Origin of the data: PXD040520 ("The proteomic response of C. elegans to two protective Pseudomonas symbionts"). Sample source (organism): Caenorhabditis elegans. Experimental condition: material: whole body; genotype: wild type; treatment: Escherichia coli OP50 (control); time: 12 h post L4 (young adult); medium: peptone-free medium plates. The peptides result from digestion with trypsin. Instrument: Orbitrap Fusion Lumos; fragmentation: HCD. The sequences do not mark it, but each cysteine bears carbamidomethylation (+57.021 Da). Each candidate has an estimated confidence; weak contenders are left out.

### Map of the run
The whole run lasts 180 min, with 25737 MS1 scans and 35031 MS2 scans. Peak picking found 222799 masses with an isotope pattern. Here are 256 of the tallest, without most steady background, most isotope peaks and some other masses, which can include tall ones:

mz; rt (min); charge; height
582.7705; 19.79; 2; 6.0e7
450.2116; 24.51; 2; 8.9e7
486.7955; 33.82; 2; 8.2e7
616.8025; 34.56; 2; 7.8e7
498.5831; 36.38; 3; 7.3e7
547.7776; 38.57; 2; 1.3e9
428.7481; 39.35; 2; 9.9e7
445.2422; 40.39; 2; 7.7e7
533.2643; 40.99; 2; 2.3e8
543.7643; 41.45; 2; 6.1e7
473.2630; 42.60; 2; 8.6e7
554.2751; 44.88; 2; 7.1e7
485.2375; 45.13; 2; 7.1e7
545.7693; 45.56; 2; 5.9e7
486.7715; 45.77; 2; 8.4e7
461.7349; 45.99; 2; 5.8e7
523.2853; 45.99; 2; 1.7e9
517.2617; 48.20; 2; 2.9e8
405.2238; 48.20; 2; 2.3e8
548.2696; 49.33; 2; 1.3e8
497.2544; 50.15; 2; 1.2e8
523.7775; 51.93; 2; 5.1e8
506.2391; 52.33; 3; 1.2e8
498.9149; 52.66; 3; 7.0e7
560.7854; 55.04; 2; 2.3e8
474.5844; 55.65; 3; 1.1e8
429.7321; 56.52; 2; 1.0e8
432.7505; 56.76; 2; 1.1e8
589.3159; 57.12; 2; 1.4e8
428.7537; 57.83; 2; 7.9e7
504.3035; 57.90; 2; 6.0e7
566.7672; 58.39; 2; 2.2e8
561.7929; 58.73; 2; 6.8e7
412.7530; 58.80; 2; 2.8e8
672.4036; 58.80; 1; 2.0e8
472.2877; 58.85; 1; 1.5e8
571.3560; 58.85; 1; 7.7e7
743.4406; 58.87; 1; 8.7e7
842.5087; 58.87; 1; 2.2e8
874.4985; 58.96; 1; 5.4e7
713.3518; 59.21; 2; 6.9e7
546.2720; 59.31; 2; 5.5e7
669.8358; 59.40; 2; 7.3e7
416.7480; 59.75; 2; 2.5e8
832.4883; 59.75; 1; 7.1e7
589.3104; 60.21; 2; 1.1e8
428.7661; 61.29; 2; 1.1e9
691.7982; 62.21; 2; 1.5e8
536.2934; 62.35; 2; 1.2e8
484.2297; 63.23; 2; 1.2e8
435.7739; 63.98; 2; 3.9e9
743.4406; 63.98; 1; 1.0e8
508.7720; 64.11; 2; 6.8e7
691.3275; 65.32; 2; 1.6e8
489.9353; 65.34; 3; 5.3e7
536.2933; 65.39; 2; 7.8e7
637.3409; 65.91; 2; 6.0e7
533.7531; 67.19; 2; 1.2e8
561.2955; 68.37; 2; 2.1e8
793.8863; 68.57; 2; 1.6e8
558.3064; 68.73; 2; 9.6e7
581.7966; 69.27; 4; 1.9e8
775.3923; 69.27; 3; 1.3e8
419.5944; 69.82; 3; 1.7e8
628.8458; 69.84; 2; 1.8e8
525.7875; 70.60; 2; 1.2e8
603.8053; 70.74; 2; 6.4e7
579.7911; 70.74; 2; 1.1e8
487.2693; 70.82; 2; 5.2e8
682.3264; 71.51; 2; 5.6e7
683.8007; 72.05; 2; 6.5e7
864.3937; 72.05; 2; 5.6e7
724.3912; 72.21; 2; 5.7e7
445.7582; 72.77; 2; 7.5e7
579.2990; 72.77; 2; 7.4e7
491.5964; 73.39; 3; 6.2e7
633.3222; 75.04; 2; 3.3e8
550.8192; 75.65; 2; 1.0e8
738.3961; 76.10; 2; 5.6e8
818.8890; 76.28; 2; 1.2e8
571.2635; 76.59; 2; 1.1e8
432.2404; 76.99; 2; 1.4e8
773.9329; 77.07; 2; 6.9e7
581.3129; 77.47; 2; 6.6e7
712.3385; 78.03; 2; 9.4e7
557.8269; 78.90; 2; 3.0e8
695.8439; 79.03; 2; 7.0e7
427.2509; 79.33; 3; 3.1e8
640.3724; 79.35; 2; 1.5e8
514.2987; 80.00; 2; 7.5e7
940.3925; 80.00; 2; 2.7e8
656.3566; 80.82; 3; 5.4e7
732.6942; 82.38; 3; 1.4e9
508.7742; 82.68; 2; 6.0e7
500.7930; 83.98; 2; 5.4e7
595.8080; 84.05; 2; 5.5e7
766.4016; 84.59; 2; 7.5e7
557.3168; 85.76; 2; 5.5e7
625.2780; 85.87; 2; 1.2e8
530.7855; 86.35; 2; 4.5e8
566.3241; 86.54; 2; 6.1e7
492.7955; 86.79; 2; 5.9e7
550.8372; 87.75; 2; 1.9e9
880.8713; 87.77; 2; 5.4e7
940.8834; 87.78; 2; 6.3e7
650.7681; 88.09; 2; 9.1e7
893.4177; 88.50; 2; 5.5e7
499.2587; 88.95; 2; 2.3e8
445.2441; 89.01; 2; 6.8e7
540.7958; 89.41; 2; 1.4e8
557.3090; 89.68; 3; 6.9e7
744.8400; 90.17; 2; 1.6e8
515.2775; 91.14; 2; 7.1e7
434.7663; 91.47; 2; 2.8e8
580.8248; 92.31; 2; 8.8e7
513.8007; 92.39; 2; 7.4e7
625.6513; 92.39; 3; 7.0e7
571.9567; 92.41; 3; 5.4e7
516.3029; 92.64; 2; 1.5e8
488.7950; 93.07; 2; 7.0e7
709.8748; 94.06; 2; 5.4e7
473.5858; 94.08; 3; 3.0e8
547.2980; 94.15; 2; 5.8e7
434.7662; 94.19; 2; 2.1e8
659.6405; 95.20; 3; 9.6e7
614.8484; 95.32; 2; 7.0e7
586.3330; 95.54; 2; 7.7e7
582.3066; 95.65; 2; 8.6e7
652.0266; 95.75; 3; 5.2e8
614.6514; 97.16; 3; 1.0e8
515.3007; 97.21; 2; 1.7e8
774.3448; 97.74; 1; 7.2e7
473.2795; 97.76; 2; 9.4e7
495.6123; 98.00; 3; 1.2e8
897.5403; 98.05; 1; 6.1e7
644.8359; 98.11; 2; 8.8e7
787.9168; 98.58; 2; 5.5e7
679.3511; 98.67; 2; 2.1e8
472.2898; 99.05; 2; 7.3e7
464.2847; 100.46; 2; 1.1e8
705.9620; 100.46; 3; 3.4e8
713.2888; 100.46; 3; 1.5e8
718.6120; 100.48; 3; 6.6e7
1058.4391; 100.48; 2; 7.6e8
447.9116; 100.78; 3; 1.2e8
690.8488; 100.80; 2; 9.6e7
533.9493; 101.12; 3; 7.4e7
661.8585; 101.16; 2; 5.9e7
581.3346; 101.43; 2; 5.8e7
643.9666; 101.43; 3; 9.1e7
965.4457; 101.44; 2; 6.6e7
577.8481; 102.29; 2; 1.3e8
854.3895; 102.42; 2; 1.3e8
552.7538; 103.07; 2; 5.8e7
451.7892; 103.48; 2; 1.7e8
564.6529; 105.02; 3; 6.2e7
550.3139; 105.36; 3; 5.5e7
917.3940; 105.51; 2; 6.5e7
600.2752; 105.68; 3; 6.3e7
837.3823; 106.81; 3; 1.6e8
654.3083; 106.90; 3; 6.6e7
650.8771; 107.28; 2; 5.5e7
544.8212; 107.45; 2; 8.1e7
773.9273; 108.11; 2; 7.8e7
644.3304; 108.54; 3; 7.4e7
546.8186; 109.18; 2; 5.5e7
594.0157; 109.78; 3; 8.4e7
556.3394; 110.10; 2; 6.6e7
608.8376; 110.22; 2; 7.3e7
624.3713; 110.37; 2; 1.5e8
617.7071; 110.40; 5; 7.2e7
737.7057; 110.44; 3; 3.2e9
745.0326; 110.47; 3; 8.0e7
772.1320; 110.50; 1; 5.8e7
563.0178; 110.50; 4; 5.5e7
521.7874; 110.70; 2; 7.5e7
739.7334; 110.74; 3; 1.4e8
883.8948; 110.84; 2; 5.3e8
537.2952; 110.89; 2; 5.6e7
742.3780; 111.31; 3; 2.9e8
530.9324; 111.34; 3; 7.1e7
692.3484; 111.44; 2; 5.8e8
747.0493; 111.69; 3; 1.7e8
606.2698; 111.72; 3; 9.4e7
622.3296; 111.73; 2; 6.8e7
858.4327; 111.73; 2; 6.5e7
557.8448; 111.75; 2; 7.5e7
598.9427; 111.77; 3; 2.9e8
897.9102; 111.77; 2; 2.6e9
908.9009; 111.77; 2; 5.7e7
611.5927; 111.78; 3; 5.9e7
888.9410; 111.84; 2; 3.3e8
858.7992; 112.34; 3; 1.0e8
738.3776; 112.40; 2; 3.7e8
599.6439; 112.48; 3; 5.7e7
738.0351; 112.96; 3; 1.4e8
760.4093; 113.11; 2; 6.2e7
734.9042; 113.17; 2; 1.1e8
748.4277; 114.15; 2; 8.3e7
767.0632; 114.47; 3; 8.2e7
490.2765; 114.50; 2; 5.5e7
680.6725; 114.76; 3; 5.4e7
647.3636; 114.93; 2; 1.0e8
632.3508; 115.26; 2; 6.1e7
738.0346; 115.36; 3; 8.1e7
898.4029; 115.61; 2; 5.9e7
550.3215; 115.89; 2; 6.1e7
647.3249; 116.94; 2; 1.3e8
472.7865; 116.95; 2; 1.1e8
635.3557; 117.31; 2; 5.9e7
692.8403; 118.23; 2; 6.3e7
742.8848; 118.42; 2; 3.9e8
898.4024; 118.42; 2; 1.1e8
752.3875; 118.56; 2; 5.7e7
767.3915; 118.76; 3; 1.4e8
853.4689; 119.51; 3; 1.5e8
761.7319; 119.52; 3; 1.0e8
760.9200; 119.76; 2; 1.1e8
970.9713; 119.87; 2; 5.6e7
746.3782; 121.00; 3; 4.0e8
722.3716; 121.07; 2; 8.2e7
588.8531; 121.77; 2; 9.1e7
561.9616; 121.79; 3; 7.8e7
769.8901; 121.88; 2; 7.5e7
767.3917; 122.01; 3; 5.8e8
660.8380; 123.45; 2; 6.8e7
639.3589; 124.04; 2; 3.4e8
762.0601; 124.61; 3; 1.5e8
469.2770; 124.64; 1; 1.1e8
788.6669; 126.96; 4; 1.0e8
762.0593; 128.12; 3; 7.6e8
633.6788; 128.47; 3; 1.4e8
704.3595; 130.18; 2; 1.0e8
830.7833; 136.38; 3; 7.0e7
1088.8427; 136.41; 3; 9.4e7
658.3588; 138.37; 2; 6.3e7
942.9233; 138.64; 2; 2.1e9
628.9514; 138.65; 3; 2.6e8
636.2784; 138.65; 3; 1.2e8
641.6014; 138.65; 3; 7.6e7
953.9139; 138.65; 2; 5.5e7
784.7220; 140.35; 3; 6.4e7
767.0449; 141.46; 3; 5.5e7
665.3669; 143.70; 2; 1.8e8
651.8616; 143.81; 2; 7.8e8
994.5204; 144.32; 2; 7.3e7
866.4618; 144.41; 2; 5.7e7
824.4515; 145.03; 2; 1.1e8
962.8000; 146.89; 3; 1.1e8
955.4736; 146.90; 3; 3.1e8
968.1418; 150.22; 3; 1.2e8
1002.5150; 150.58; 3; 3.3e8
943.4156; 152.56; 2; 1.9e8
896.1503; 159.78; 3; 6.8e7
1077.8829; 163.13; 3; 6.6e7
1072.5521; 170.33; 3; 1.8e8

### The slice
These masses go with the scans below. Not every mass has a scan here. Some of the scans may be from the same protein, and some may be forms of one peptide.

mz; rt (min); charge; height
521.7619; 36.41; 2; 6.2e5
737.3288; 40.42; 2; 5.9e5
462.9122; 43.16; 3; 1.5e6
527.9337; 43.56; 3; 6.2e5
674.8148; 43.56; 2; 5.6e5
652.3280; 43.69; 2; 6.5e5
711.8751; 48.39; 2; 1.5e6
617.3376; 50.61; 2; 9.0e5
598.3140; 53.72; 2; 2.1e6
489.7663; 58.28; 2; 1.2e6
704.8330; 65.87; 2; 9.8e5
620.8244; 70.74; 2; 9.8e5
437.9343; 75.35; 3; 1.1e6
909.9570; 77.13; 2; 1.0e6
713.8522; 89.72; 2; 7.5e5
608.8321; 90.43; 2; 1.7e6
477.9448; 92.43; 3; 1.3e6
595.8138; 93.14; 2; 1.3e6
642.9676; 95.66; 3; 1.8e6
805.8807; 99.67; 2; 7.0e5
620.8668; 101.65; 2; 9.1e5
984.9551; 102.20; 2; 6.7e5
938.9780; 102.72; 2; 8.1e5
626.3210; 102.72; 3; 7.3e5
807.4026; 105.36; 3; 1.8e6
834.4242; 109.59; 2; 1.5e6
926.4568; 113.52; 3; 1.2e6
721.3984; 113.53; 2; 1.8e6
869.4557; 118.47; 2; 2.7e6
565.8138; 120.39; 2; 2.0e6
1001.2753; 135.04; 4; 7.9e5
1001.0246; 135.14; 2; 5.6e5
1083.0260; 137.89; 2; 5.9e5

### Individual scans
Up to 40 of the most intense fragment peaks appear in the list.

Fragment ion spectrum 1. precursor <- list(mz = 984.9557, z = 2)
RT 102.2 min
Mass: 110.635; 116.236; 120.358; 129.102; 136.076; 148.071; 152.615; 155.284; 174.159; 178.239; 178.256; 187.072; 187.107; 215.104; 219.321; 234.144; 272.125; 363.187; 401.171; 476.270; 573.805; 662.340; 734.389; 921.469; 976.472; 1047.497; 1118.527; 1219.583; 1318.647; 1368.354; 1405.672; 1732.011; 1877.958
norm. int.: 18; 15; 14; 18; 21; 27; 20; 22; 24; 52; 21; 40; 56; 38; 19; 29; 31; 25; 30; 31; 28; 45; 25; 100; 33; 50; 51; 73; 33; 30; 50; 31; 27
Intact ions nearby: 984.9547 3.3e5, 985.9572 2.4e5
Putative IDs:
- DVGEYSVTAANEAGEIESK - 99%
Annotated peaks: y1-H2O = 129.102, immonium Y = 136.076, internal GE = 187.072, a2 = 187.107, b2 = 215.104, y2 = 234.144, b3 = 272.125, y3 = 363.187, b4 = 401.171, y4 = 476.270, y6 = 662.340, y9 = 976.472, y10 = 1047.497, y11 = 1118.527, y12 = 1219.583, y13 = 1318.647, y14 = 1405.672

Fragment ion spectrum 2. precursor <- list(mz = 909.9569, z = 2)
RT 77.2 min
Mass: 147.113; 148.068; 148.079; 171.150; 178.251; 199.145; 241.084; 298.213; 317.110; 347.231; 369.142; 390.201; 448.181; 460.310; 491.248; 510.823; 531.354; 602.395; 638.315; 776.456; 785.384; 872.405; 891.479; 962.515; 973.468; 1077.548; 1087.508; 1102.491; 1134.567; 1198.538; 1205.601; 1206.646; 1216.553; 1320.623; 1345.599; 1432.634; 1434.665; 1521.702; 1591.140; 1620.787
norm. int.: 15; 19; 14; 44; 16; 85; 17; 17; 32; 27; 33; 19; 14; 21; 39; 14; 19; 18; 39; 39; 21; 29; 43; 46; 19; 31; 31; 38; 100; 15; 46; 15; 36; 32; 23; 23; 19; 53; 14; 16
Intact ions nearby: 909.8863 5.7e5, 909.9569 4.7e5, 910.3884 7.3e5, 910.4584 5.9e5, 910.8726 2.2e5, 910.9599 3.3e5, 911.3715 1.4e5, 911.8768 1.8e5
Putative IDs:
- VVVSNDAGDADSSAALTVK - 99%
Annotated peaks: y1 = 147.113, a2 = 171.150, b2 = 199.145, b3 = 298.213, internal SND = 317.110, y3 = 347.231, y4 = 460.310, y5 = 531.354, y6 = 602.395, y8 = 776.456, y9 = 891.479, y10 = 962.515, y11 = 1077.548, y12 = 1134.567, y13 = 1205.601, y14 = 1320.623, y15 = 1434.665, y16 = 1521.702, y17 = 1620.787
Likely interfering peptide: EEQSEENTSFFTNEK [z=2] - y3 = 390.201, y4 = 491.248, y5 = 638.315, y6 = 785.384, y8 = 973.468, y9 = 1087.508, y10 = 1216.553, y11 = 1345.599, y12 = 1432.634

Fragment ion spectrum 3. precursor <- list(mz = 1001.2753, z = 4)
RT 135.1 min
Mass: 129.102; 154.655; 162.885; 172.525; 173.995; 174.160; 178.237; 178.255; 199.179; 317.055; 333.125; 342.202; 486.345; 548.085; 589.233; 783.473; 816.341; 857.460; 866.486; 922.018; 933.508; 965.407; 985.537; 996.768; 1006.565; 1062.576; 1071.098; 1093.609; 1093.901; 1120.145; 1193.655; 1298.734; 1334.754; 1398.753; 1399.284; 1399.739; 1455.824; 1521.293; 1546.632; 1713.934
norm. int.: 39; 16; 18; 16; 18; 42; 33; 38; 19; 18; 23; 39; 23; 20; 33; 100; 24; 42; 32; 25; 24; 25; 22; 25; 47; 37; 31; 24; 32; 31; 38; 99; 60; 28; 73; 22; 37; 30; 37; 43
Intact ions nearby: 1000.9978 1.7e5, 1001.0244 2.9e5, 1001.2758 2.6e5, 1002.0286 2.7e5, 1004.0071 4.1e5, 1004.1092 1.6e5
Putative IDs:
- TTANM[Oxidation]AVQEEIEAPLFVQGLKPYEVEQGKPAELVVR via the M+2 peak - 60%
Annotated peaks: internal ANM[Oxidation] = 333.125, internal ELV = 342.202, y4 = 486.345, b6-NH3 = 589.233, y7 = 783.473, b8-NH3 = 816.341, y15²⁺ = 857.460, y18²⁺ = 1006.565, y20²⁺ = 1120.145, y21²⁺ = 1193.655, y23²⁺ = 1298.734, y25²⁺ = 1398.753, y15 = 1713.934

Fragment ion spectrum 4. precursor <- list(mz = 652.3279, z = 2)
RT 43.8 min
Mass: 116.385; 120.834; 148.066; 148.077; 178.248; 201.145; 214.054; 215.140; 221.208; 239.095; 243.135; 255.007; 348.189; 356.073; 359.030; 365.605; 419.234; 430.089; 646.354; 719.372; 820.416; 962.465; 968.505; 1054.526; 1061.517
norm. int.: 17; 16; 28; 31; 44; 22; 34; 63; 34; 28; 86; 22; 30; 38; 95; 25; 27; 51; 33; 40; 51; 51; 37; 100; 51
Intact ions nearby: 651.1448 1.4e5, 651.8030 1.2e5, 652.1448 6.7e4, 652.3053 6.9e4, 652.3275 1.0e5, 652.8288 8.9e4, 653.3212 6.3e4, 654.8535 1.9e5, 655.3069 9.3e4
Putative IDs:
- IEVSNDAGVANSK - 90%
Annotated peaks: a2 = 215.140, b2 = 243.135, y3 = 348.189, y7 = 646.354, y10 = 962.465, y11 = 1061.517

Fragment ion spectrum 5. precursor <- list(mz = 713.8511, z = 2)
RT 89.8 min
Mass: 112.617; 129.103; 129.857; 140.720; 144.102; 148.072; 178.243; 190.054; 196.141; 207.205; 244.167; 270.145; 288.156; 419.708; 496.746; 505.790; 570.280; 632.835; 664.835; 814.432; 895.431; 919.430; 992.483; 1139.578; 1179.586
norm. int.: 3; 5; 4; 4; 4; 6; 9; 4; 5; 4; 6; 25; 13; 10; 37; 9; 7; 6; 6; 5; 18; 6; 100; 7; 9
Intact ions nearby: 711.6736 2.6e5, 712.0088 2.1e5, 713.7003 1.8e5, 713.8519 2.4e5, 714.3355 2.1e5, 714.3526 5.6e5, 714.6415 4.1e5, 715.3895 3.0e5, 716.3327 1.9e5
Putative IDs:
- SSLFPGPEEGGPPR - 90%
Annotated peaks: b3-H2O = 270.145, b3 = 288.156, y8²⁺ = 419.708, y10²⁺ = 496.746, y11²⁺ = 570.280, y9 = 895.431, y10 = 992.483

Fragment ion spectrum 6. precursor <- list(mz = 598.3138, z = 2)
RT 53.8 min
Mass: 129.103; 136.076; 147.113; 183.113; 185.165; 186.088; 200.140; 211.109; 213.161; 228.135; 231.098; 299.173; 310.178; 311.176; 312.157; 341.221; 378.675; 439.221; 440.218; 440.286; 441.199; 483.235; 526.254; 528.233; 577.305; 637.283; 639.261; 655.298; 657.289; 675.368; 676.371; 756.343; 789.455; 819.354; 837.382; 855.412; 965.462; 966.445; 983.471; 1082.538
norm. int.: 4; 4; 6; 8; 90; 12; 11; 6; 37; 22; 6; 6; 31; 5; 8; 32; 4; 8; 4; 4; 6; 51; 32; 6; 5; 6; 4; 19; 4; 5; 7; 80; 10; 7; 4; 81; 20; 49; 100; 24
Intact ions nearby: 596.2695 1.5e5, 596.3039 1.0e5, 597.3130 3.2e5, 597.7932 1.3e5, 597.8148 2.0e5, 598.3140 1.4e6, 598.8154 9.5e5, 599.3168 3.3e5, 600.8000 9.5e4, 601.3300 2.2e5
Putative IDs:
- IVQVTESEYK - 99%
Annotated peaks: y1-H2O = 129.103, immonium Y = 136.076, y1 = 147.113, a2 = 185.165, internal VQ-CO = 200.140, b2 = 213.161, internal VQ = 228.135, internal TE = 231.098, y2 = 310.178, b3 = 341.221, y6²⁺ = 378.675, y3 = 439.221, b4 = 440.286, y8-H2O²⁺ = 483.235, y4 = 526.254, y5-H2O = 637.283, y5 = 655.298, y6 = 756.343, y7 = 855.412, y8-H2O = 965.462, y8-NH3 = 966.445, y8 = 983.471, y9 = 1082.538

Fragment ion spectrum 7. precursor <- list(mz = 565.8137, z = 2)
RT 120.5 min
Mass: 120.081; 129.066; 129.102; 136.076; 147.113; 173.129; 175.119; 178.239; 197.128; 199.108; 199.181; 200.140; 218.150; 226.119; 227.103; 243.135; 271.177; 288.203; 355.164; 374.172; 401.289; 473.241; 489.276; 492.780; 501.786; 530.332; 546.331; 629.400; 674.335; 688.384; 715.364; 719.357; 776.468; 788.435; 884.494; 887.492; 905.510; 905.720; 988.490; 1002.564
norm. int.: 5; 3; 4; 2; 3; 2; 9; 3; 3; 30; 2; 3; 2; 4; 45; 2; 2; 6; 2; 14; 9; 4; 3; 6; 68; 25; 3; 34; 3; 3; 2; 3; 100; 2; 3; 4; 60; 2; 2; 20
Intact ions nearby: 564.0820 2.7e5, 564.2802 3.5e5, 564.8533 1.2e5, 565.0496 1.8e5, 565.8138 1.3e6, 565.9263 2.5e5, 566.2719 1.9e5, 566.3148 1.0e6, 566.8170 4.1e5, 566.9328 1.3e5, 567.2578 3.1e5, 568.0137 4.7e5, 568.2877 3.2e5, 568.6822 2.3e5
Putative IDs:
- GAPEFVELLR - 99%
Annotated peaks: immonium F = 120.081, b2 = 129.066, y1 = 175.119, internal PE-CO = 199.108, b3 = 226.119, internal PE = 227.103, internal EL = 243.135, y2-NH3 = 271.177, y2 = 288.203, b4 = 355.164, internal PEF = 374.172, y3 = 401.289, internal PEFV = 473.241, y8-H2O²⁺ = 492.780, y8²⁺ = 501.786, y4 = 530.332, y5 = 629.400, internal PEFVEL = 715.364, y6 = 776.468, y7 = 905.510, y8 = 1002.564

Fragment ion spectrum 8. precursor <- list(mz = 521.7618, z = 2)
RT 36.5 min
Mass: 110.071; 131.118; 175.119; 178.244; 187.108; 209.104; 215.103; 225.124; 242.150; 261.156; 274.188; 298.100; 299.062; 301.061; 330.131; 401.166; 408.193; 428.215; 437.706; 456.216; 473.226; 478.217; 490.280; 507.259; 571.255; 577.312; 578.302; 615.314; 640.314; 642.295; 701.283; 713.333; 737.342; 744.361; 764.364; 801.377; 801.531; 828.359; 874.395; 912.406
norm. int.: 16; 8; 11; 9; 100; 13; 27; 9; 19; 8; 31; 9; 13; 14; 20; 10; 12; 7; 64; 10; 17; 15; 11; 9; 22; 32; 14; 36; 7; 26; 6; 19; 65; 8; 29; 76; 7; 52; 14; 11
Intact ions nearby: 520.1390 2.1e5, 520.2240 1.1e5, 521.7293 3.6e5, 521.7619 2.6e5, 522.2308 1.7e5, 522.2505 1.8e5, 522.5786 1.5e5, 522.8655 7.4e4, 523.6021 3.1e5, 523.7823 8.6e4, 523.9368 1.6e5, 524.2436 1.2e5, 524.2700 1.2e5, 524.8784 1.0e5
Putative IDs:
- IQGEPEDVR - 99%
Annotated peaks: y1 = 175.119, b2-NH3 = 225.124, b2 = 242.150, y2 = 274.188, b4 = 428.215, y8-H2O²⁺ = 456.216, b5-H2O = 507.259, y5 = 615.314, y6 = 744.361, y7 = 801.377, y8-NH3 = 912.406

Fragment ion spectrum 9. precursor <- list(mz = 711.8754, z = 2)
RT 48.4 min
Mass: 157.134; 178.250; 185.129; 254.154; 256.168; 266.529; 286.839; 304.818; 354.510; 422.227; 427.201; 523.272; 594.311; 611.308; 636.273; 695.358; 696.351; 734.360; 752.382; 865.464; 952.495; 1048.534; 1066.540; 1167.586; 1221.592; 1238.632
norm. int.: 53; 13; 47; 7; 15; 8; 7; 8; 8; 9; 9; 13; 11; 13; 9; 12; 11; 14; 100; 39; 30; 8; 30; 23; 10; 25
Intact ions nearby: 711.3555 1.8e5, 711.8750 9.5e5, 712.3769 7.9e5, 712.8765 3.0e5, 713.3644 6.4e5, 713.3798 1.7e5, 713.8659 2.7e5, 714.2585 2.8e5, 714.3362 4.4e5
Putative IDs:
- AIATNSIGTATSTSK - 99%
Annotated peaks: a2 = 157.134, b2 = 185.129, b3 = 256.168, y4 = 422.227, y5 = 523.272, y6 = 594.311, y13-NH3²⁺ = 611.308, y7 = 695.358, y8 = 752.382, y9 = 865.464, y10 = 952.495, y11-H2O = 1048.534, y11 = 1066.540, y12 = 1167.586, y13-NH3 = 1221.592, y13 = 1238.632

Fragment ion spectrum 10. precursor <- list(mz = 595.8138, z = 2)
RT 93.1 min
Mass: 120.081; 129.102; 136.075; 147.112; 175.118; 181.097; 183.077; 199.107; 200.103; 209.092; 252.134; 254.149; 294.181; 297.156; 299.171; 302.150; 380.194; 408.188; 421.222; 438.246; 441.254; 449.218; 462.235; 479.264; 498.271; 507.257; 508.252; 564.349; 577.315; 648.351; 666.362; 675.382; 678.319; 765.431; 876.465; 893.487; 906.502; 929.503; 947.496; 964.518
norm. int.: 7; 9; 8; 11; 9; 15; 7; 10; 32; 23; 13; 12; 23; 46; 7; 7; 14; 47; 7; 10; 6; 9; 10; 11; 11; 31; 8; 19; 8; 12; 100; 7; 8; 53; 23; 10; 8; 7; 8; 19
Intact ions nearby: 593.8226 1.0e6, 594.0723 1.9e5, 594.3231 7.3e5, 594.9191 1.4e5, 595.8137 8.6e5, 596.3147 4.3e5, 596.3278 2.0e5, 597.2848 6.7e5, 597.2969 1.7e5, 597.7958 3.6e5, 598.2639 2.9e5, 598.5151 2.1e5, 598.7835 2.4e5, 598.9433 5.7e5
Putative IDs:
- EPAQVAPGFFK - 99%
Annotated peaks: immonium F = 120.081, y1-H2O = 129.102, y1 = 147.112, a2 = 199.107, internal AQ = 200.103, b2-H2O = 209.092, y2 = 294.181, internal PAQ = 297.156, internal AQV = 299.171, internal PGF = 302.150, b4-H2O = 408.188, y3 = 441.254, internal PGFF = 449.218, y4 = 498.271, b5-H2O = 507.257, y6 = 666.362, y7 = 765.431, y8-NH3 = 876.465, y8 = 893.487, y9-NH3 = 947.496, y9 = 964.518

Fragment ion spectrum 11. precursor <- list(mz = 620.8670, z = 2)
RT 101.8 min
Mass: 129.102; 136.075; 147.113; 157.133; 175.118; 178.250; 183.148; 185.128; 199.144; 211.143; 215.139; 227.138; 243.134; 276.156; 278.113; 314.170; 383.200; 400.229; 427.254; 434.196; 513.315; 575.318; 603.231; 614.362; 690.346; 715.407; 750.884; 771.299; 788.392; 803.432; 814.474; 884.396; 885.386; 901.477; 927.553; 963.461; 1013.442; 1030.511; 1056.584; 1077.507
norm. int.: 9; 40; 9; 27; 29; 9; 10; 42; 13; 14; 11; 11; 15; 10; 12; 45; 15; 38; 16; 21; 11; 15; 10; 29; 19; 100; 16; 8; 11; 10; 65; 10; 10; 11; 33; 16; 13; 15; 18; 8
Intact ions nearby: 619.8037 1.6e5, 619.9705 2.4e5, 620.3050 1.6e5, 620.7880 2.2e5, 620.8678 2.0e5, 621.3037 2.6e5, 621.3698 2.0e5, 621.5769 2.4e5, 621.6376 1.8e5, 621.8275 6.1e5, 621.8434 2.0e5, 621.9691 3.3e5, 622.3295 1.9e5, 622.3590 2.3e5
Putative IDs:
- ALELVTTIPQR - 99%
Annotated peaks: a2 = 157.133, y1 = 175.118, internal IP-CO = 183.148, b2 = 185.128, internal IP = 211.143, internal TI = 215.139, internal LE = 243.134, b3 = 314.170, y3-NH3 = 383.200, y3 = 400.229, b4 = 427.254, y4 = 513.315, y5 = 614.362, y6 = 715.407, y7 = 814.474, y8 = 927.553

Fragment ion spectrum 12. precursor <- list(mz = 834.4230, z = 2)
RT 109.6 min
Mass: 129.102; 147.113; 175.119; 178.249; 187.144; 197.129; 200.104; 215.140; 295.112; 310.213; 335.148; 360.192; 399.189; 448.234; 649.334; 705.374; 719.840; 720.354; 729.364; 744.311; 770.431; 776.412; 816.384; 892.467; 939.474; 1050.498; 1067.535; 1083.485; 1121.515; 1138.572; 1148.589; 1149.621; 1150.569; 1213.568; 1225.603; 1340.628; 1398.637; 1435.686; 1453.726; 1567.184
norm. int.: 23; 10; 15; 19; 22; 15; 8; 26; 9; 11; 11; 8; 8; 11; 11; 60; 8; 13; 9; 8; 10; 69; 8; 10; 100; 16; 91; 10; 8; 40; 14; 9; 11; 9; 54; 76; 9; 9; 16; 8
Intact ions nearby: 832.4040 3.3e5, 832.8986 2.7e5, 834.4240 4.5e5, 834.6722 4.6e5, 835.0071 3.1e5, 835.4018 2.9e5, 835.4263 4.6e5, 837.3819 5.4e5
Putative IDs:
- LTIDSAQYAGTVLCR - 99%
Annotated peaks: y1 = 175.119, a2 = 187.144, b2-H2O = 197.129, internal AQ = 200.104, b2 = 215.140, b3-H2O = 310.213, y2 = 335.148, y3 = 448.234, y6 = 705.374, y7 = 776.412, y8 = 939.474, y9-NH3 = 1050.498, y9 = 1067.535, y10 = 1138.572, y11 = 1225.603, y12 = 1340.628, y13 = 1453.726

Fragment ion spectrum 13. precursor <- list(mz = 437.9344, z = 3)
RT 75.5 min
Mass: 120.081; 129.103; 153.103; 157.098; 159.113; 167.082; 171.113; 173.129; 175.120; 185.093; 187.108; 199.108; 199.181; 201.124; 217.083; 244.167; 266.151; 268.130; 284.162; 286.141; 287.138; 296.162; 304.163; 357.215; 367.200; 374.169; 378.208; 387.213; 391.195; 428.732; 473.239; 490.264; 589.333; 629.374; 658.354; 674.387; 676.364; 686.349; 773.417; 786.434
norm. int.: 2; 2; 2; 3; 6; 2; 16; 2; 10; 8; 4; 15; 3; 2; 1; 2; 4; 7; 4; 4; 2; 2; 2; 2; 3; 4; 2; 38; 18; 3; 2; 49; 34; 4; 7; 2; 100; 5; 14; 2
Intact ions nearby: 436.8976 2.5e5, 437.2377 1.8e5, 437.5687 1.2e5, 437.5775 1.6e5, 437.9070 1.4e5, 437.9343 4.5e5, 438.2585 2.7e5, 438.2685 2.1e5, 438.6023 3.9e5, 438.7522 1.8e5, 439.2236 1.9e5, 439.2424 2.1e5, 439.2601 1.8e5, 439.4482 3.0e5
Putative IDs:
- ILLSVEVEGKPK - 60%
Annotated peaks: y1-H2O = 129.103, a2 = 199.181, y2 = 244.167, y7 = 786.434

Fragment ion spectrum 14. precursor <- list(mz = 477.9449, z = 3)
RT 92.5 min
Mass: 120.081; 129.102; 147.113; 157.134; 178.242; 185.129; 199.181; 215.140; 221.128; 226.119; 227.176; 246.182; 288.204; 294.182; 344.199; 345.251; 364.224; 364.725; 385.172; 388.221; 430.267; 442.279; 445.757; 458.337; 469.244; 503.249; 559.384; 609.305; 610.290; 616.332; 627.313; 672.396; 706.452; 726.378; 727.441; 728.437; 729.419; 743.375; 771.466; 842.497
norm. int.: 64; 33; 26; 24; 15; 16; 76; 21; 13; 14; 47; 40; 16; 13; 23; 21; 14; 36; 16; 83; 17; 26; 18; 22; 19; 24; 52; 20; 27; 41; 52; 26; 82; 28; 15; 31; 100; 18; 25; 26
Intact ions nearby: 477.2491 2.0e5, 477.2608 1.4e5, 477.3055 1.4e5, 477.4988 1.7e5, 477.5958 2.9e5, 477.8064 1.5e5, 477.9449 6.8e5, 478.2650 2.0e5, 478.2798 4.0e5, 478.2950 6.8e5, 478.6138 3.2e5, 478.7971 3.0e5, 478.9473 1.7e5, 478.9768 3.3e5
Putative IDs:
- KNPETGVFTLVVK - 99%
Annotated peaks: immonium F = 120.081, y1-H2O = 129.102, y1 = 147.113, b2-NH3 = 226.119, y2 = 246.182, y3 = 345.251, internal PETG = 385.172, y4 = 458.337, b4 = 469.244, y5 = 559.384, b6-H2O = 609.305, b6-NH3 = 610.290, b6 = 627.313, y6 = 706.452, b7 = 726.378

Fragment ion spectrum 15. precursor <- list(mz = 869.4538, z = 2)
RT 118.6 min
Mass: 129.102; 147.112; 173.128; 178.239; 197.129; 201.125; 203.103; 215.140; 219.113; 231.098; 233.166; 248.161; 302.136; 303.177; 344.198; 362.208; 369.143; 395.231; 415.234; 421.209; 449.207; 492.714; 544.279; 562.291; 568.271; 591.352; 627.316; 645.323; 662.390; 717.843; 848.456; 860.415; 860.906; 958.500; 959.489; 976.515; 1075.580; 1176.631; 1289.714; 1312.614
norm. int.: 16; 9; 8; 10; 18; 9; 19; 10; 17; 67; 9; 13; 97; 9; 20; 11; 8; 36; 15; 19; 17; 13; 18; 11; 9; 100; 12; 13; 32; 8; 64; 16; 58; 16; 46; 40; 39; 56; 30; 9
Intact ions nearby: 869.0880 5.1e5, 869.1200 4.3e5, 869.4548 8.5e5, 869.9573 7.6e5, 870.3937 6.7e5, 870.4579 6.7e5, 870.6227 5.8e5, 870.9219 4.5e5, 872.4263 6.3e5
Putative IDs:
- TEAFLTVQGEAPVFTK - 99%
Annotated peaks: y1-H2O = 129.102, y1 = 147.112, internal TV-CO = 173.128, internal PV = 197.129, internal TV = 201.125, a2 = 203.103, internal LT = 215.140, internal AF = 219.113, b2 = 231.098, y2 = 248.161, b3 = 302.136, internal PVF = 344.198, internal FLT = 362.208, y3 = 395.231, internal APVF = 415.234, a4 = 421.209, b4 = 449.207, b5-H2O = 544.279, b5 = 562.291, y5 = 591.352, b6-H2O = 645.323, y6 = 662.390, y8 = 848.456, y9-H2O = 958.500, y9-NH3 = 959.489, y9 = 976.515, y10 = 1075.580, y11 = 1176.631, y12 = 1289.714

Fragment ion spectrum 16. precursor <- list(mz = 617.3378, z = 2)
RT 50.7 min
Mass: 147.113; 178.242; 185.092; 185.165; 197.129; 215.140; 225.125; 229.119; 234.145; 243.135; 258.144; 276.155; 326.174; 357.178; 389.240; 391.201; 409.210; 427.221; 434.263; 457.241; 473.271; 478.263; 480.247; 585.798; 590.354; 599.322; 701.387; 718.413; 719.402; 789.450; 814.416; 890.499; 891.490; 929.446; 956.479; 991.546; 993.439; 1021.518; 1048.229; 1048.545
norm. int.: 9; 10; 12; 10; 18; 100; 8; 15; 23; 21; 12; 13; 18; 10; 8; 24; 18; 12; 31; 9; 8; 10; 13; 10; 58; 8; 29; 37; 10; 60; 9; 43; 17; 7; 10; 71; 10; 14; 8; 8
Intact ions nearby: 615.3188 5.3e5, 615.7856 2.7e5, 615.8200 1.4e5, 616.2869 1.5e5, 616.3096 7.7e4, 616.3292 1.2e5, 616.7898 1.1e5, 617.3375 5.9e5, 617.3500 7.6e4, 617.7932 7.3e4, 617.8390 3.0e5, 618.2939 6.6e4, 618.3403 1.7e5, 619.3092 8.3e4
Putative IDs:
- EITTAQGVTVSK - 99%
Annotated peaks: y1 = 147.113, a2 = 215.140, b2-H2O = 225.125, y2 = 234.145, b2 = 243.135, internal GVT = 258.144, b3-H2O = 326.174, b4-H2O = 427.221, y4 = 434.263, y6 = 590.354, y7-NH3 = 701.387, y7 = 718.413, y8 = 789.450, y9 = 890.499, y10 = 991.546

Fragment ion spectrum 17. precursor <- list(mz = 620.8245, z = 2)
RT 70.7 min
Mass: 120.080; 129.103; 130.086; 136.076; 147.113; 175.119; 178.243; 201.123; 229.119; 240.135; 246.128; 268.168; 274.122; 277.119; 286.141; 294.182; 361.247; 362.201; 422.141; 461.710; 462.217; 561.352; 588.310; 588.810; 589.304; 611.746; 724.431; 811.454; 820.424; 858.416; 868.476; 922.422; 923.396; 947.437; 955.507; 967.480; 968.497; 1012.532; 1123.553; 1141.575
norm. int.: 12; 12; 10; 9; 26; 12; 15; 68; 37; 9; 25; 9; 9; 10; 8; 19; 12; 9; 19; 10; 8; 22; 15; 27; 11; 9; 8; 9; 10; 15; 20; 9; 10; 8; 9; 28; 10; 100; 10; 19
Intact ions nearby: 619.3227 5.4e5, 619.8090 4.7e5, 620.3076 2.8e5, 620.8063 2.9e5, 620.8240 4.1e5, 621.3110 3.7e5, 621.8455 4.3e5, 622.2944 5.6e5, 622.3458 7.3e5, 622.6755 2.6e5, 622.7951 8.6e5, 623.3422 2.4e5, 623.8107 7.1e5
Putative IDs:
- VEGSGSYSITIK - 99%
Annotated peaks: y1-H2O = 129.103, y1-NH3 = 130.086, immonium Y = 136.076, y1 = 147.113, a2 = 201.123, b2 = 229.119, b3 = 286.141, y3 = 361.247, y5 = 561.352, y6 = 724.431, y7 = 811.454, y8 = 868.476, y9 = 955.507, y10 = 1012.532, y11-H2O = 1123.553, y11 = 1141.575

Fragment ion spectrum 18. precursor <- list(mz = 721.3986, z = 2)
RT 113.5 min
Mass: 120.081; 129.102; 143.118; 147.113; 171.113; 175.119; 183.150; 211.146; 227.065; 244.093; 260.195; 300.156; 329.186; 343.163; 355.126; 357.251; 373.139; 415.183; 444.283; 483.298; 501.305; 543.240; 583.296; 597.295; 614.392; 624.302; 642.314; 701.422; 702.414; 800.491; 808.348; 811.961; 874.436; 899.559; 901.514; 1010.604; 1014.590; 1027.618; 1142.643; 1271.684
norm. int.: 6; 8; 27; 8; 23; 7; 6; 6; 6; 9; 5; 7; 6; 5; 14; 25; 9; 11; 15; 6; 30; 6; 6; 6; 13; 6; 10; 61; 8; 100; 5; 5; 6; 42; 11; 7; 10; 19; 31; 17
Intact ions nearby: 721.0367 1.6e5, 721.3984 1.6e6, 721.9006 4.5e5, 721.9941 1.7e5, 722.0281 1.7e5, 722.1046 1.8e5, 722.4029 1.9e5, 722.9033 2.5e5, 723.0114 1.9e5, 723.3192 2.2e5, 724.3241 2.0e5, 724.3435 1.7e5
Putative IDs:
- GLEDQVVSIGSPIK - 99%
Annotated peaks: y1-H2O = 129.102, a2 = 143.118, y1 = 147.113, b2 = 171.113, internal PI-CO = 183.150, internal PI = 211.146, internal DQ = 244.093, y2 = 260.195, b3 = 300.156, internal DQV = 343.163, internal EDQ-H2O = 355.126, y3 = 357.251, internal EDQ = 373.139, b4 = 415.183, y4 = 444.283, y5-H2O = 483.298, y5 = 501.305, b5 = 543.240, y6 = 614.392, b6-H2O = 624.302, b6 = 642.314, y7 = 701.422, y8 = 800.491, y9 = 899.559, y10 = 1027.618, y11 = 1142.643, y12 = 1271.684

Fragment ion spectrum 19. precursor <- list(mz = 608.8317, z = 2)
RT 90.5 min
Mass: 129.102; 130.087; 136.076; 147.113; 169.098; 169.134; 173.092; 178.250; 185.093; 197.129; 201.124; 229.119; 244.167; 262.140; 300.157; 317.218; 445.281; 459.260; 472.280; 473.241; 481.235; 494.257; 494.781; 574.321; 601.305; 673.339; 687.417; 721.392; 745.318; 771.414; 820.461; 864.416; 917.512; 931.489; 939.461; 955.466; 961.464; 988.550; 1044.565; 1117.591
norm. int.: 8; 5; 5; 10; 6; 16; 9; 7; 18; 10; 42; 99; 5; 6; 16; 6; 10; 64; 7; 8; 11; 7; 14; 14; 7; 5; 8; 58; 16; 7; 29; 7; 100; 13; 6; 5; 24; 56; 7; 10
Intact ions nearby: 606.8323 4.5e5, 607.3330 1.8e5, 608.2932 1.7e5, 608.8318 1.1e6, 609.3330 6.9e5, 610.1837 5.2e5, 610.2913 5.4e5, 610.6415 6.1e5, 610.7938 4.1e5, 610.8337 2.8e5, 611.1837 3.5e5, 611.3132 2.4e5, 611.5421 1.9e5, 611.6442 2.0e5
Putative IDs:
- VEAPVFEQGLK - 99%
Annotated peaks: y1-H2O = 129.102, y1-NH3 = 130.087, y1 = 147.113, internal AP = 169.098, internal PV-CO = 169.134, internal PV = 197.129, a2 = 201.124, b2 = 229.119, b3 = 300.157, y3 = 317.218, y4 = 445.281, y8²⁺ = 459.260, internal PVFE = 473.241, y9²⁺ = 494.781, y5 = 574.321, y6 = 721.392, y7 = 820.461, y8 = 917.512, b9-H2O = 939.461, y9 = 988.550, y10 = 1117.591

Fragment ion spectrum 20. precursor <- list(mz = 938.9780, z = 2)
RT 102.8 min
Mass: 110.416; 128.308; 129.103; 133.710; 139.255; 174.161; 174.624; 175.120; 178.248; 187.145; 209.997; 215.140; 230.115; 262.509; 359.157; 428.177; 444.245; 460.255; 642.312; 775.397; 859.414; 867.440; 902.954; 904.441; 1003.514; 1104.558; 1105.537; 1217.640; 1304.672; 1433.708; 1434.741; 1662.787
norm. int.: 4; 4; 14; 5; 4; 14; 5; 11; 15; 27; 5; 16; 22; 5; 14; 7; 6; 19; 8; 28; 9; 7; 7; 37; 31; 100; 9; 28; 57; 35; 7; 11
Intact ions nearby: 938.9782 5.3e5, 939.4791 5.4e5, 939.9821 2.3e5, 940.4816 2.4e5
Putative IDs:
- TITQESITVESVEGVER - 99%
Annotated peaks: y1 = 175.120, a2 = 187.145, b2 = 215.140, internal TQ = 230.115, internal TQE = 359.157, b4 = 444.245, y4 = 460.255, b6-H2O = 642.312, y7 = 775.397, y8 = 904.441, y9 = 1003.514, y10 = 1104.558, y11 = 1217.640, y12 = 1304.672, y13 = 1433.708

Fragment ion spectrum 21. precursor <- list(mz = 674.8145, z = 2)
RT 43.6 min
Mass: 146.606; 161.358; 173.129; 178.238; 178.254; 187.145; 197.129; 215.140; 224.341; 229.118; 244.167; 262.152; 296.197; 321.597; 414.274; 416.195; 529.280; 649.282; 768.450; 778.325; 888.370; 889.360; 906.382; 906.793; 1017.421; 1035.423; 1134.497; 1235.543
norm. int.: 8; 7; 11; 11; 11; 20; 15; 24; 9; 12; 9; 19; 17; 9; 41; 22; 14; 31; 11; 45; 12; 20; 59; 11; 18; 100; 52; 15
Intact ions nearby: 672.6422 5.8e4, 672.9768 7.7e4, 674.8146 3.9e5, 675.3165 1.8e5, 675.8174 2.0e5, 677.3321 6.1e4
Putative IDs:
- LTVEQEEEESR - 99%
Annotated peaks: a2 = 187.145, b2-H2O = 197.129, b2 = 215.140, internal VE = 229.118, y2 = 262.152, b3-H2O = 296.197, y5 = 649.282, y6 = 778.325, y7-H2O = 888.370, y7-NH3 = 889.360, y7 = 906.382, y8-H2O = 1017.421, y8 = 1035.423, y9 = 1134.497, y10 = 1235.543

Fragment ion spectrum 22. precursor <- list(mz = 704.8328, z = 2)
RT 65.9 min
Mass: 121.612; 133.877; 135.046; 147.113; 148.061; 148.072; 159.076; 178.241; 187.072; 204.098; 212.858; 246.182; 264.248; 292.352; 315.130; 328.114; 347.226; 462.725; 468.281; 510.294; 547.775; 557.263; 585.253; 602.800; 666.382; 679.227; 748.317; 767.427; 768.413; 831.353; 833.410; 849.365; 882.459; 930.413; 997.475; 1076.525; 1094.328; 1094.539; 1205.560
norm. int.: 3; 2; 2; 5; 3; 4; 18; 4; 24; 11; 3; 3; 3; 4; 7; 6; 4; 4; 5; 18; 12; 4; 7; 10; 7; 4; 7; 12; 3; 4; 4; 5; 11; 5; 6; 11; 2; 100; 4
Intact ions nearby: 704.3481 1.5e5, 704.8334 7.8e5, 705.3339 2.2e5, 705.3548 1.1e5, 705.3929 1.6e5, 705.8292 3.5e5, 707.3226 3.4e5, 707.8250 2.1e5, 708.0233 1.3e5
Putative IDs:
- DAQPDDTGVYTVK - 99%
Annotated peaks: y1 = 147.113, a2 = 159.076, b2 = 187.072, y2 = 246.182, b3 = 315.130, internal PDD = 328.114, y3 = 347.226, y4 = 510.294, y10²⁺ = 547.775, internal PDDTGV = 585.253, y11-H2O²⁺ = 602.800, y6 = 666.382, y7 = 767.427, y8 = 882.459, y9 = 997.475, y10-H2O = 1076.525, y10 = 1094.539, y11-NH3 = 1205.560

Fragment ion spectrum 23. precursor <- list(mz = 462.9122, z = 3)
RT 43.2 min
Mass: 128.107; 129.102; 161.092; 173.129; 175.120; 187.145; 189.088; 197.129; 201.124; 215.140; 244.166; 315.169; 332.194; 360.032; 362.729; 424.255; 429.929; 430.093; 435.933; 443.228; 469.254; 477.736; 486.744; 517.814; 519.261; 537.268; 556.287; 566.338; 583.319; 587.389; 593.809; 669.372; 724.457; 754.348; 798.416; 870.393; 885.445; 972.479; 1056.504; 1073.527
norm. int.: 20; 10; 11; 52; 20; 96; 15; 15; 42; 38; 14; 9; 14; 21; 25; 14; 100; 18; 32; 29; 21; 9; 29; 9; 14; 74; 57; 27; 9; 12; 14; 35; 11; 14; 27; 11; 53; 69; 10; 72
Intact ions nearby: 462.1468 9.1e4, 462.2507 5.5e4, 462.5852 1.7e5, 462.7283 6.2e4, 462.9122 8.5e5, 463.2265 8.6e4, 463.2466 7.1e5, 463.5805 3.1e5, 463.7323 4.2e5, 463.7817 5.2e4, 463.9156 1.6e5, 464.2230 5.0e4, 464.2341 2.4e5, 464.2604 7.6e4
Putative IDs:
- VTITSSELSHQGK - 99%
Annotated peaks: y1-H2O = 129.102, internal TS-CO = 161.092, a2 = 173.129, internal TI-CO = 187.145, internal TS = 189.088, internal TI-H2O = 197.129, b2 = 201.124, internal TI = 215.140, y3-NH3 = 315.169, y3 = 332.194, y8²⁺ = 443.228, y4 = 469.254, y9-H2O²⁺ = 477.736, y9²⁺ = 486.744, y10²⁺ = 537.268, y5 = 556.287, y11²⁺ = 593.809, y6 = 669.372, y7 = 798.416, y8 = 885.445, y9 = 972.479, y10-NH3 = 1056.504, y10 = 1073.527

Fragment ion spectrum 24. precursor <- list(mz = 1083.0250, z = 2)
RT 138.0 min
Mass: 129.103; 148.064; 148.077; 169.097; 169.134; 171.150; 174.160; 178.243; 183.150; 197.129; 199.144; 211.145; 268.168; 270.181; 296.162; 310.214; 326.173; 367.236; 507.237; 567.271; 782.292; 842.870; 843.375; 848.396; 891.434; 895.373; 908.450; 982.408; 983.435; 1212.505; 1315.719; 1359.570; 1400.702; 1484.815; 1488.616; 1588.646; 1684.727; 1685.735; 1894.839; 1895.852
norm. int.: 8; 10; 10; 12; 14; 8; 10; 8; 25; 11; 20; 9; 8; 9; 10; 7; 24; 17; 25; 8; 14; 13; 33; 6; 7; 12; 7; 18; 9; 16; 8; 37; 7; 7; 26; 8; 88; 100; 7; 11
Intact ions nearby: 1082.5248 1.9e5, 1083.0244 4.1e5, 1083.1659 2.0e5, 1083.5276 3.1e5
Putative IDs:
- VVAPIPVEFETSLCDATCR via the M+1 peak - 99%
Annotated peaks: internal AP = 169.097, internal PV-CO = 169.134, a2 = 171.150, internal PI-CO = 183.150, internal PV = 197.129, b2 = 199.144, internal PI = 211.145, internal VAP = 268.168, b3 = 270.181, internal IPV = 310.214, internal PVE = 326.173, b4 = 367.236, y4 = 507.237, y6 = 782.292, y14²⁺ = 842.870, y14²⁺ iso1 = 843.375, y7 = 895.373, y8 = 982.408, y10 = 1212.505, y11 = 1359.570, y12 = 1488.616, y14 = 1684.727, y14 iso1 = 1685.735, y16 = 1894.839, y16 iso1 = 1895.852

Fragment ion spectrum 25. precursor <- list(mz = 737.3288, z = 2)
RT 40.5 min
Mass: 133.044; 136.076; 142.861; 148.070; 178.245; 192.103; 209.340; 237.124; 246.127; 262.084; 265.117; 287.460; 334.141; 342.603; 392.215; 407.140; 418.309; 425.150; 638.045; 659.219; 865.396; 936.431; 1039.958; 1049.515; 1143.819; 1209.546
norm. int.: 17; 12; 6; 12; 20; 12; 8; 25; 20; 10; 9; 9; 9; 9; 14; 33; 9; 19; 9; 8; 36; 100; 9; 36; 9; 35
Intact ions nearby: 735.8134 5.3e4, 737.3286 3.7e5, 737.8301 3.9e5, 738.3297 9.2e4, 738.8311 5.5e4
Putative IDs:
- YTCIAENTEGTSK - 90%
Annotated peaks: immonium C(cam) = 133.044, immonium Y = 136.076, a2 = 237.124, internal TC = 262.084, b2 = 265.117, y4 = 392.215, b3-H2O = 407.140, b3 = 425.150, y8 = 865.396, y9 = 936.431, y10 = 1049.515, y11 = 1209.546

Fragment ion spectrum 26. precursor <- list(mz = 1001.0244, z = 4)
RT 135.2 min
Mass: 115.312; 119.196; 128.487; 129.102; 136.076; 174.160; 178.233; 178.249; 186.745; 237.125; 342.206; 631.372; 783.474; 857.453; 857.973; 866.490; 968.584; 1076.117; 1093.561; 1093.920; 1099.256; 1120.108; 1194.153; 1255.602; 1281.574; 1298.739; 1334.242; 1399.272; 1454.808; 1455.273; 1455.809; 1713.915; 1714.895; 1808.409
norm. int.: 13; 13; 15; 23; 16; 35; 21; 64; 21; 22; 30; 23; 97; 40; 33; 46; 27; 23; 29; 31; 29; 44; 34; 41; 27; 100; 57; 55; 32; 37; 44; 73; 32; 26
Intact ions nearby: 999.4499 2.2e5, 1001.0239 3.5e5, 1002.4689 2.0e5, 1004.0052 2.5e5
Putative IDs:
- TTANM[Oxidation]AVQEEIEAPLFVQGLKPYEVEQGKPAELVVR via the M+1 peak - 60%
Annotated peaks: immonium Y = 136.076, y7 = 783.474, y15²⁺ = 857.453, y9 = 968.584, y29³⁺ = 1099.256, y20²⁺ = 1120.108, y23²⁺ = 1298.739, y24²⁺ = 1334.242, y15 = 1713.915

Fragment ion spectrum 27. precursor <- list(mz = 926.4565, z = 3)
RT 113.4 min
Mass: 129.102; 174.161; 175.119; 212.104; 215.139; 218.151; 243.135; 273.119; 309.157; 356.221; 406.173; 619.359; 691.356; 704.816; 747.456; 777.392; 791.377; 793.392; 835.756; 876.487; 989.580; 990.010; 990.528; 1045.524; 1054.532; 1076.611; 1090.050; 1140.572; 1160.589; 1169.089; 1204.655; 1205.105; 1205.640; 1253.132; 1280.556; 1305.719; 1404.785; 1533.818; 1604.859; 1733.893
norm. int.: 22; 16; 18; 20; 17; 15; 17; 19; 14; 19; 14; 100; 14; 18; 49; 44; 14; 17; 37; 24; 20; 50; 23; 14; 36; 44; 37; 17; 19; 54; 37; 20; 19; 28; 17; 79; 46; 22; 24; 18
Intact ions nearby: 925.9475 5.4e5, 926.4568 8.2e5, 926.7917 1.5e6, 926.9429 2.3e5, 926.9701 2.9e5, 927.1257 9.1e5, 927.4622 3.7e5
Putative IDs:
- ASNPAGTAESSAEAEVTQSLEKPTFVR - 99%
Annotated peaks: y1 = 175.119, internal NP = 212.104, internal LE-CO = 215.139, internal LE = 243.135, b3 = 273.119, y5 = 619.359, y6 = 747.456, y24³⁺ = 835.756, y7 = 876.487, y8 = 989.580, y18²⁺ = 990.010, y19-H2O²⁺ = 1045.524, y19²⁺ = 1054.532, y9 = 1076.611, y20²⁺ = 1090.050, y21²⁺ = 1140.572, y22²⁺ = 1169.089, y10 = 1204.655, y24²⁺ = 1253.132, y11 = 1305.719, y12 = 1404.785, y13 = 1533.818, y14 = 1604.859, y15 = 1733.893

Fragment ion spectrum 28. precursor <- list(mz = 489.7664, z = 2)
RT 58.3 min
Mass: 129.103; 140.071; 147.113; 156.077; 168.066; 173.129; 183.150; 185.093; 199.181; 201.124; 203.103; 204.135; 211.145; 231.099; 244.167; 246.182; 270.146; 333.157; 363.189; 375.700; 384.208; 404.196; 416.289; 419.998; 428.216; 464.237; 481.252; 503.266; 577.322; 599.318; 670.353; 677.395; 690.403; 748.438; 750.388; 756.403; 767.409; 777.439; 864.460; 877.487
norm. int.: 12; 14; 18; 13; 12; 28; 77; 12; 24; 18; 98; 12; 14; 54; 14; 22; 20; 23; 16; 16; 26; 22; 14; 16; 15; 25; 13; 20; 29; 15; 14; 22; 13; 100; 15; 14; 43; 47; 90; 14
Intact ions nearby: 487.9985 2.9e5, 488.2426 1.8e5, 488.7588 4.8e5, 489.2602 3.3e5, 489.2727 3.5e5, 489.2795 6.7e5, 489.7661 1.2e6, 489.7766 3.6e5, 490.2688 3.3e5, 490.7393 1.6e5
Putative IDs:
- TEANFAVVK - 99%
Annotated peaks: y1-H2O = 129.103, y1 = 147.113, a2 = 203.103, b2 = 231.099, y2 = 246.182, internal ANF = 333.157, internal ANFA = 404.196, y4 = 416.289, parent-NH3²⁺ = 481.252, y6 = 677.395, y7 = 748.438, y8 = 877.487

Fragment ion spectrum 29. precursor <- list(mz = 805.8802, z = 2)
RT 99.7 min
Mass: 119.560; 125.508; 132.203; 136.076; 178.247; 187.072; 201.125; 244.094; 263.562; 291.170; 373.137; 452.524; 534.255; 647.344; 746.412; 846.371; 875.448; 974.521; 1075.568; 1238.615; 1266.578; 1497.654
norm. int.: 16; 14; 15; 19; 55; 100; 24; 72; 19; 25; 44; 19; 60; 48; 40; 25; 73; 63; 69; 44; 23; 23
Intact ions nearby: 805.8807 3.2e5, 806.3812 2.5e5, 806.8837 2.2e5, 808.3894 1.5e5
Putative IDs:
- DAGEYTVEVINESGK - 99%
Annotated peaks: immonium Y = 136.076, b2 = 187.072, internal TV = 201.125, b3 = 244.094, y3 = 291.170, b4 = 373.137, y5 = 534.255, y6 = 647.344, y7 = 746.412, y8 = 875.448, y9 = 974.521, y10 = 1075.568

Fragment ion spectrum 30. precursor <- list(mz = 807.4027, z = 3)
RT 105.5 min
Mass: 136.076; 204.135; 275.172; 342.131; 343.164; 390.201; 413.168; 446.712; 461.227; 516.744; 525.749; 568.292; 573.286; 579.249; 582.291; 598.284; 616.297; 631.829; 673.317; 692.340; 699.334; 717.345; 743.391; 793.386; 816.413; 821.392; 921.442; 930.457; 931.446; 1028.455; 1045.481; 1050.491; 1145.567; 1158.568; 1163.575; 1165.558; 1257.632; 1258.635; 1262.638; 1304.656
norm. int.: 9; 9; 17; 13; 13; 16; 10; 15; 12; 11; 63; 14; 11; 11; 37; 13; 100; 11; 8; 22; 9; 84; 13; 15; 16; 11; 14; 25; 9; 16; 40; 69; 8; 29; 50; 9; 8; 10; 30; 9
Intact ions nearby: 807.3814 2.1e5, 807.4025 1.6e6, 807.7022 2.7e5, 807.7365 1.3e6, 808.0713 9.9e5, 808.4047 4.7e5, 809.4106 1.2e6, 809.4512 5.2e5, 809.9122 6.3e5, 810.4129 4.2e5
Putative IDs:
- TGPEGHITQELVLDNVTPEDAGK - 99%
Annotated peaks: y2 = 204.135, y3 = 275.172, internal PED = 342.131, internal LDN = 343.164, y4 = 390.201, internal PEDA = 413.168, b9²⁺ = 461.227, b10-H2O²⁺ = 516.744, b10²⁺ = 525.749, b11-H2O²⁺ = 573.286, b6 = 579.249, b11²⁺ = 582.291, y6-H2O = 598.284, y6 = 616.297, b12²⁺ = 631.829, b7 = 692.340, y7-H2O = 699.334, y7 = 717.345, b8 = 793.386, y8 = 816.413, b9 = 921.442, y9 = 930.457, y10-NH3 = 1028.455, y10 = 1045.481, b10 = 1050.491, b11-H2O = 1145.567, y11 = 1158.568, b11 = 1163.575, y12 = 1257.632, y12 iso1 = 1258.635, b12 = 1262.638

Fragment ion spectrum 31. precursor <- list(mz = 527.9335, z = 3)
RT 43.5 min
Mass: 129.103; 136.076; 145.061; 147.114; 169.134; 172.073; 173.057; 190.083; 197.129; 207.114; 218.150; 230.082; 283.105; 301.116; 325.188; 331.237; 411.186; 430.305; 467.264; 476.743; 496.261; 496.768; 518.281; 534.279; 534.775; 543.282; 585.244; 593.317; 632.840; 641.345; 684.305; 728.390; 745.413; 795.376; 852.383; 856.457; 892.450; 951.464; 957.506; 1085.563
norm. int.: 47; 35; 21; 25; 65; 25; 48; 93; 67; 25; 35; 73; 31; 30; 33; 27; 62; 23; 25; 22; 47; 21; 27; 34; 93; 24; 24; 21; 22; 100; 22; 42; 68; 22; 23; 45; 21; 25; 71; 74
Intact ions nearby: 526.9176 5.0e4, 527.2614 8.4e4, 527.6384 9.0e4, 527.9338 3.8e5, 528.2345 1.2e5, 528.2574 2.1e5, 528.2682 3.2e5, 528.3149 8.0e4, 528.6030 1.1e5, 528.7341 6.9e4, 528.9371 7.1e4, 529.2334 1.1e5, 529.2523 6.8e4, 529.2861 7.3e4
Putative IDs:
- DGQPVQTDSSHVIAK - 99%
Annotated peaks: y1-H2O = 129.103, a2 = 145.061, y1 = 147.114, internal PV-CO = 169.134, b2 = 173.057, internal PV = 197.129, y2 = 218.150, b3-H2O = 283.105, b3 = 301.116, internal QPV = 325.188, y3 = 331.237, y4 = 430.305, y10-H2O²⁺ = 534.279, y10-NH3²⁺ = 534.775, y10²⁺ = 543.282, y12-NH3²⁺ = 632.840, y12²⁺ = 641.345, y8 = 856.457, y9 = 957.506, y10 = 1085.563

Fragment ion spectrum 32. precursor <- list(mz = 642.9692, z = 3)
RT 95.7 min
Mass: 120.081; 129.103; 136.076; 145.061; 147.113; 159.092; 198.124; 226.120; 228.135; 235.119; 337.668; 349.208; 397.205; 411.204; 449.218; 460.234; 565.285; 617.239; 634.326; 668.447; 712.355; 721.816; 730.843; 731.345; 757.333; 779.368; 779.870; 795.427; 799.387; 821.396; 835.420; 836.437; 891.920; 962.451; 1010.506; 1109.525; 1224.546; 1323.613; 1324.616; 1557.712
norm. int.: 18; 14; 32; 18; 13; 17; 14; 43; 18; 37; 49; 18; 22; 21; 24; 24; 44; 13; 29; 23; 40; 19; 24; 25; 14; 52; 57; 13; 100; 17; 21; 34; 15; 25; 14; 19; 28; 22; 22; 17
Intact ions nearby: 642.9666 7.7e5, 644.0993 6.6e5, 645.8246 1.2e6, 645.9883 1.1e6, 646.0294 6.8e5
Putative IDs:
- GSPQPHVDFYSFSETTK - 99%
Annotated peaks: immonium F = 120.081, y1-H2O = 129.103, immonium Y = 136.076, b2 = 145.061, y1 = 147.113, internal PQ-CO = 198.124, internal PQ = 226.120, internal PH = 235.119, y3 = 349.208, b5-H2O = 449.218, internal PQPH = 460.234, y5 = 565.285, y6 = 712.355, y12²⁺ = 730.843, y12²⁺ iso1 = 731.345, y13²⁺ = 779.368, y13²⁺ iso1 = 779.870, y7 = 799.387, y15²⁺ = 891.920, y8 = 962.451, y9 = 1109.525, y10 = 1224.546, y11 = 1323.613, y11 iso1 = 1324.616, y13 = 1557.712

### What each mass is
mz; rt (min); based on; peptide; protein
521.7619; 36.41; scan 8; IQGEPEDVR; unc-89
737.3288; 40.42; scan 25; YTCIAENTEGTSK; unc-89
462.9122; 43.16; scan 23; VTITSSELSHQGK; unc-89
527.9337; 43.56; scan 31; DGQPVQTDSSHVIAK; unc-89
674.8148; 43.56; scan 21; LTVEQEEEESR; unc-89
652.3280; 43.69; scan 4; IEVSNDAGVANSK; unc-89
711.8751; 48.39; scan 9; AIATNSIGTATSTSK; unc-89
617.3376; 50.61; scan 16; EITTAQGVTVSK; unc-89
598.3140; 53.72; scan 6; IVQVTESEYK; unc-89
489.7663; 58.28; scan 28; TEANFAVVK; unc-89
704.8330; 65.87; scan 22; DAQPDDTGVYTVK; unc-89
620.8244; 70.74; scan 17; VEGSGSYSITIK; unc-89
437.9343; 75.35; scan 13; ILLSVEVEGKPK (uncertain); unc-89, if the peptide is right
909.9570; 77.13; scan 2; VVVSNDAGDADSSAALTVK; unc-89
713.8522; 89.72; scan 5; SSLFPGPEEGGPPR; unc-89
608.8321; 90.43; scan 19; VEAPVFEQGLK; unc-89
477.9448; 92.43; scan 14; KNPETGVFTLVVK; unc-89
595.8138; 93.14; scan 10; EPAQVAPGFFK; unc-89
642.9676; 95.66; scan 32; GSPQPHVDFYSFSETTK; unc-89
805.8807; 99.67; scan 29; DAGEYTVEVINESGK; unc-89
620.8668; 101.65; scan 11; ALELVTTIPQR; unc-89
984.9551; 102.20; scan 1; DVGEYSVTAANEAGEIESK; unc-89
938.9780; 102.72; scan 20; TITQESITVESVEGVER; unc-89
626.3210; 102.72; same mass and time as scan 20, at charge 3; TITQESITVESVEGVER; unc-89
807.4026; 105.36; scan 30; TGPEGHITQELVLDNVTPEDAGK; unc-89
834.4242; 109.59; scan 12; LTIDSAQYAGTVLCR; unc-89
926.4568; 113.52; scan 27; ASNPAGTAESSAEAEVTQSLEKPTFVR; unc-89
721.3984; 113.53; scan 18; GLEDQVVSIGSPIK; unc-89
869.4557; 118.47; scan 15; TEAFLTVQGEAPVFTK; unc-89
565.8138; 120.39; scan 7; GAPEFVELLR; unc-89
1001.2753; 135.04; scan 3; TTANM[Oxidation]AVQEEIEAPLFVQGLKPYEVEQGKPAELVVR via the M+2 peak (uncertain); unc-89, if the peptide is right
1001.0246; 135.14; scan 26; TTANM[Oxidation]AVQEEIEAPLFVQGLKPYEVEQGKPAELVVR via the M+1 peak (uncertain); unc-89, if the peptide is right
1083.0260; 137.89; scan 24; VVAPIPVEFETSLCDATCR via the M+1 peak; unc-89

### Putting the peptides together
- Scans 1, 2, 4, 5, 6, 7, 8, 9, 10, 11, 12, 14, 15, 16, 17, 18, 19, 20, 21, 22, 23, 24, 25, 27, 28, 29, 30, 31 and 32: 29 peptides of Muscle M-line assembly protein unc-89 (unc-89, O01761). These scans cover residues 316-326, 495-508, 709-721, 933-943, 1004-1018, 1922-1933, 2652-2670, 2939-2961, 3033-3091, 3112-3128, 3167-3181, 3186-3196, 3238-3250, 3264-3290, 3322-3348, 3371-3379, 3815-3824, 4012-4022, 4090-4102, 4160-4169, 4275-4293, 4371-4389, 4593-4606, 4803-4811 and 4846-4860 of its 8081 residues. Scans 3, 13 and 26 may belong here too.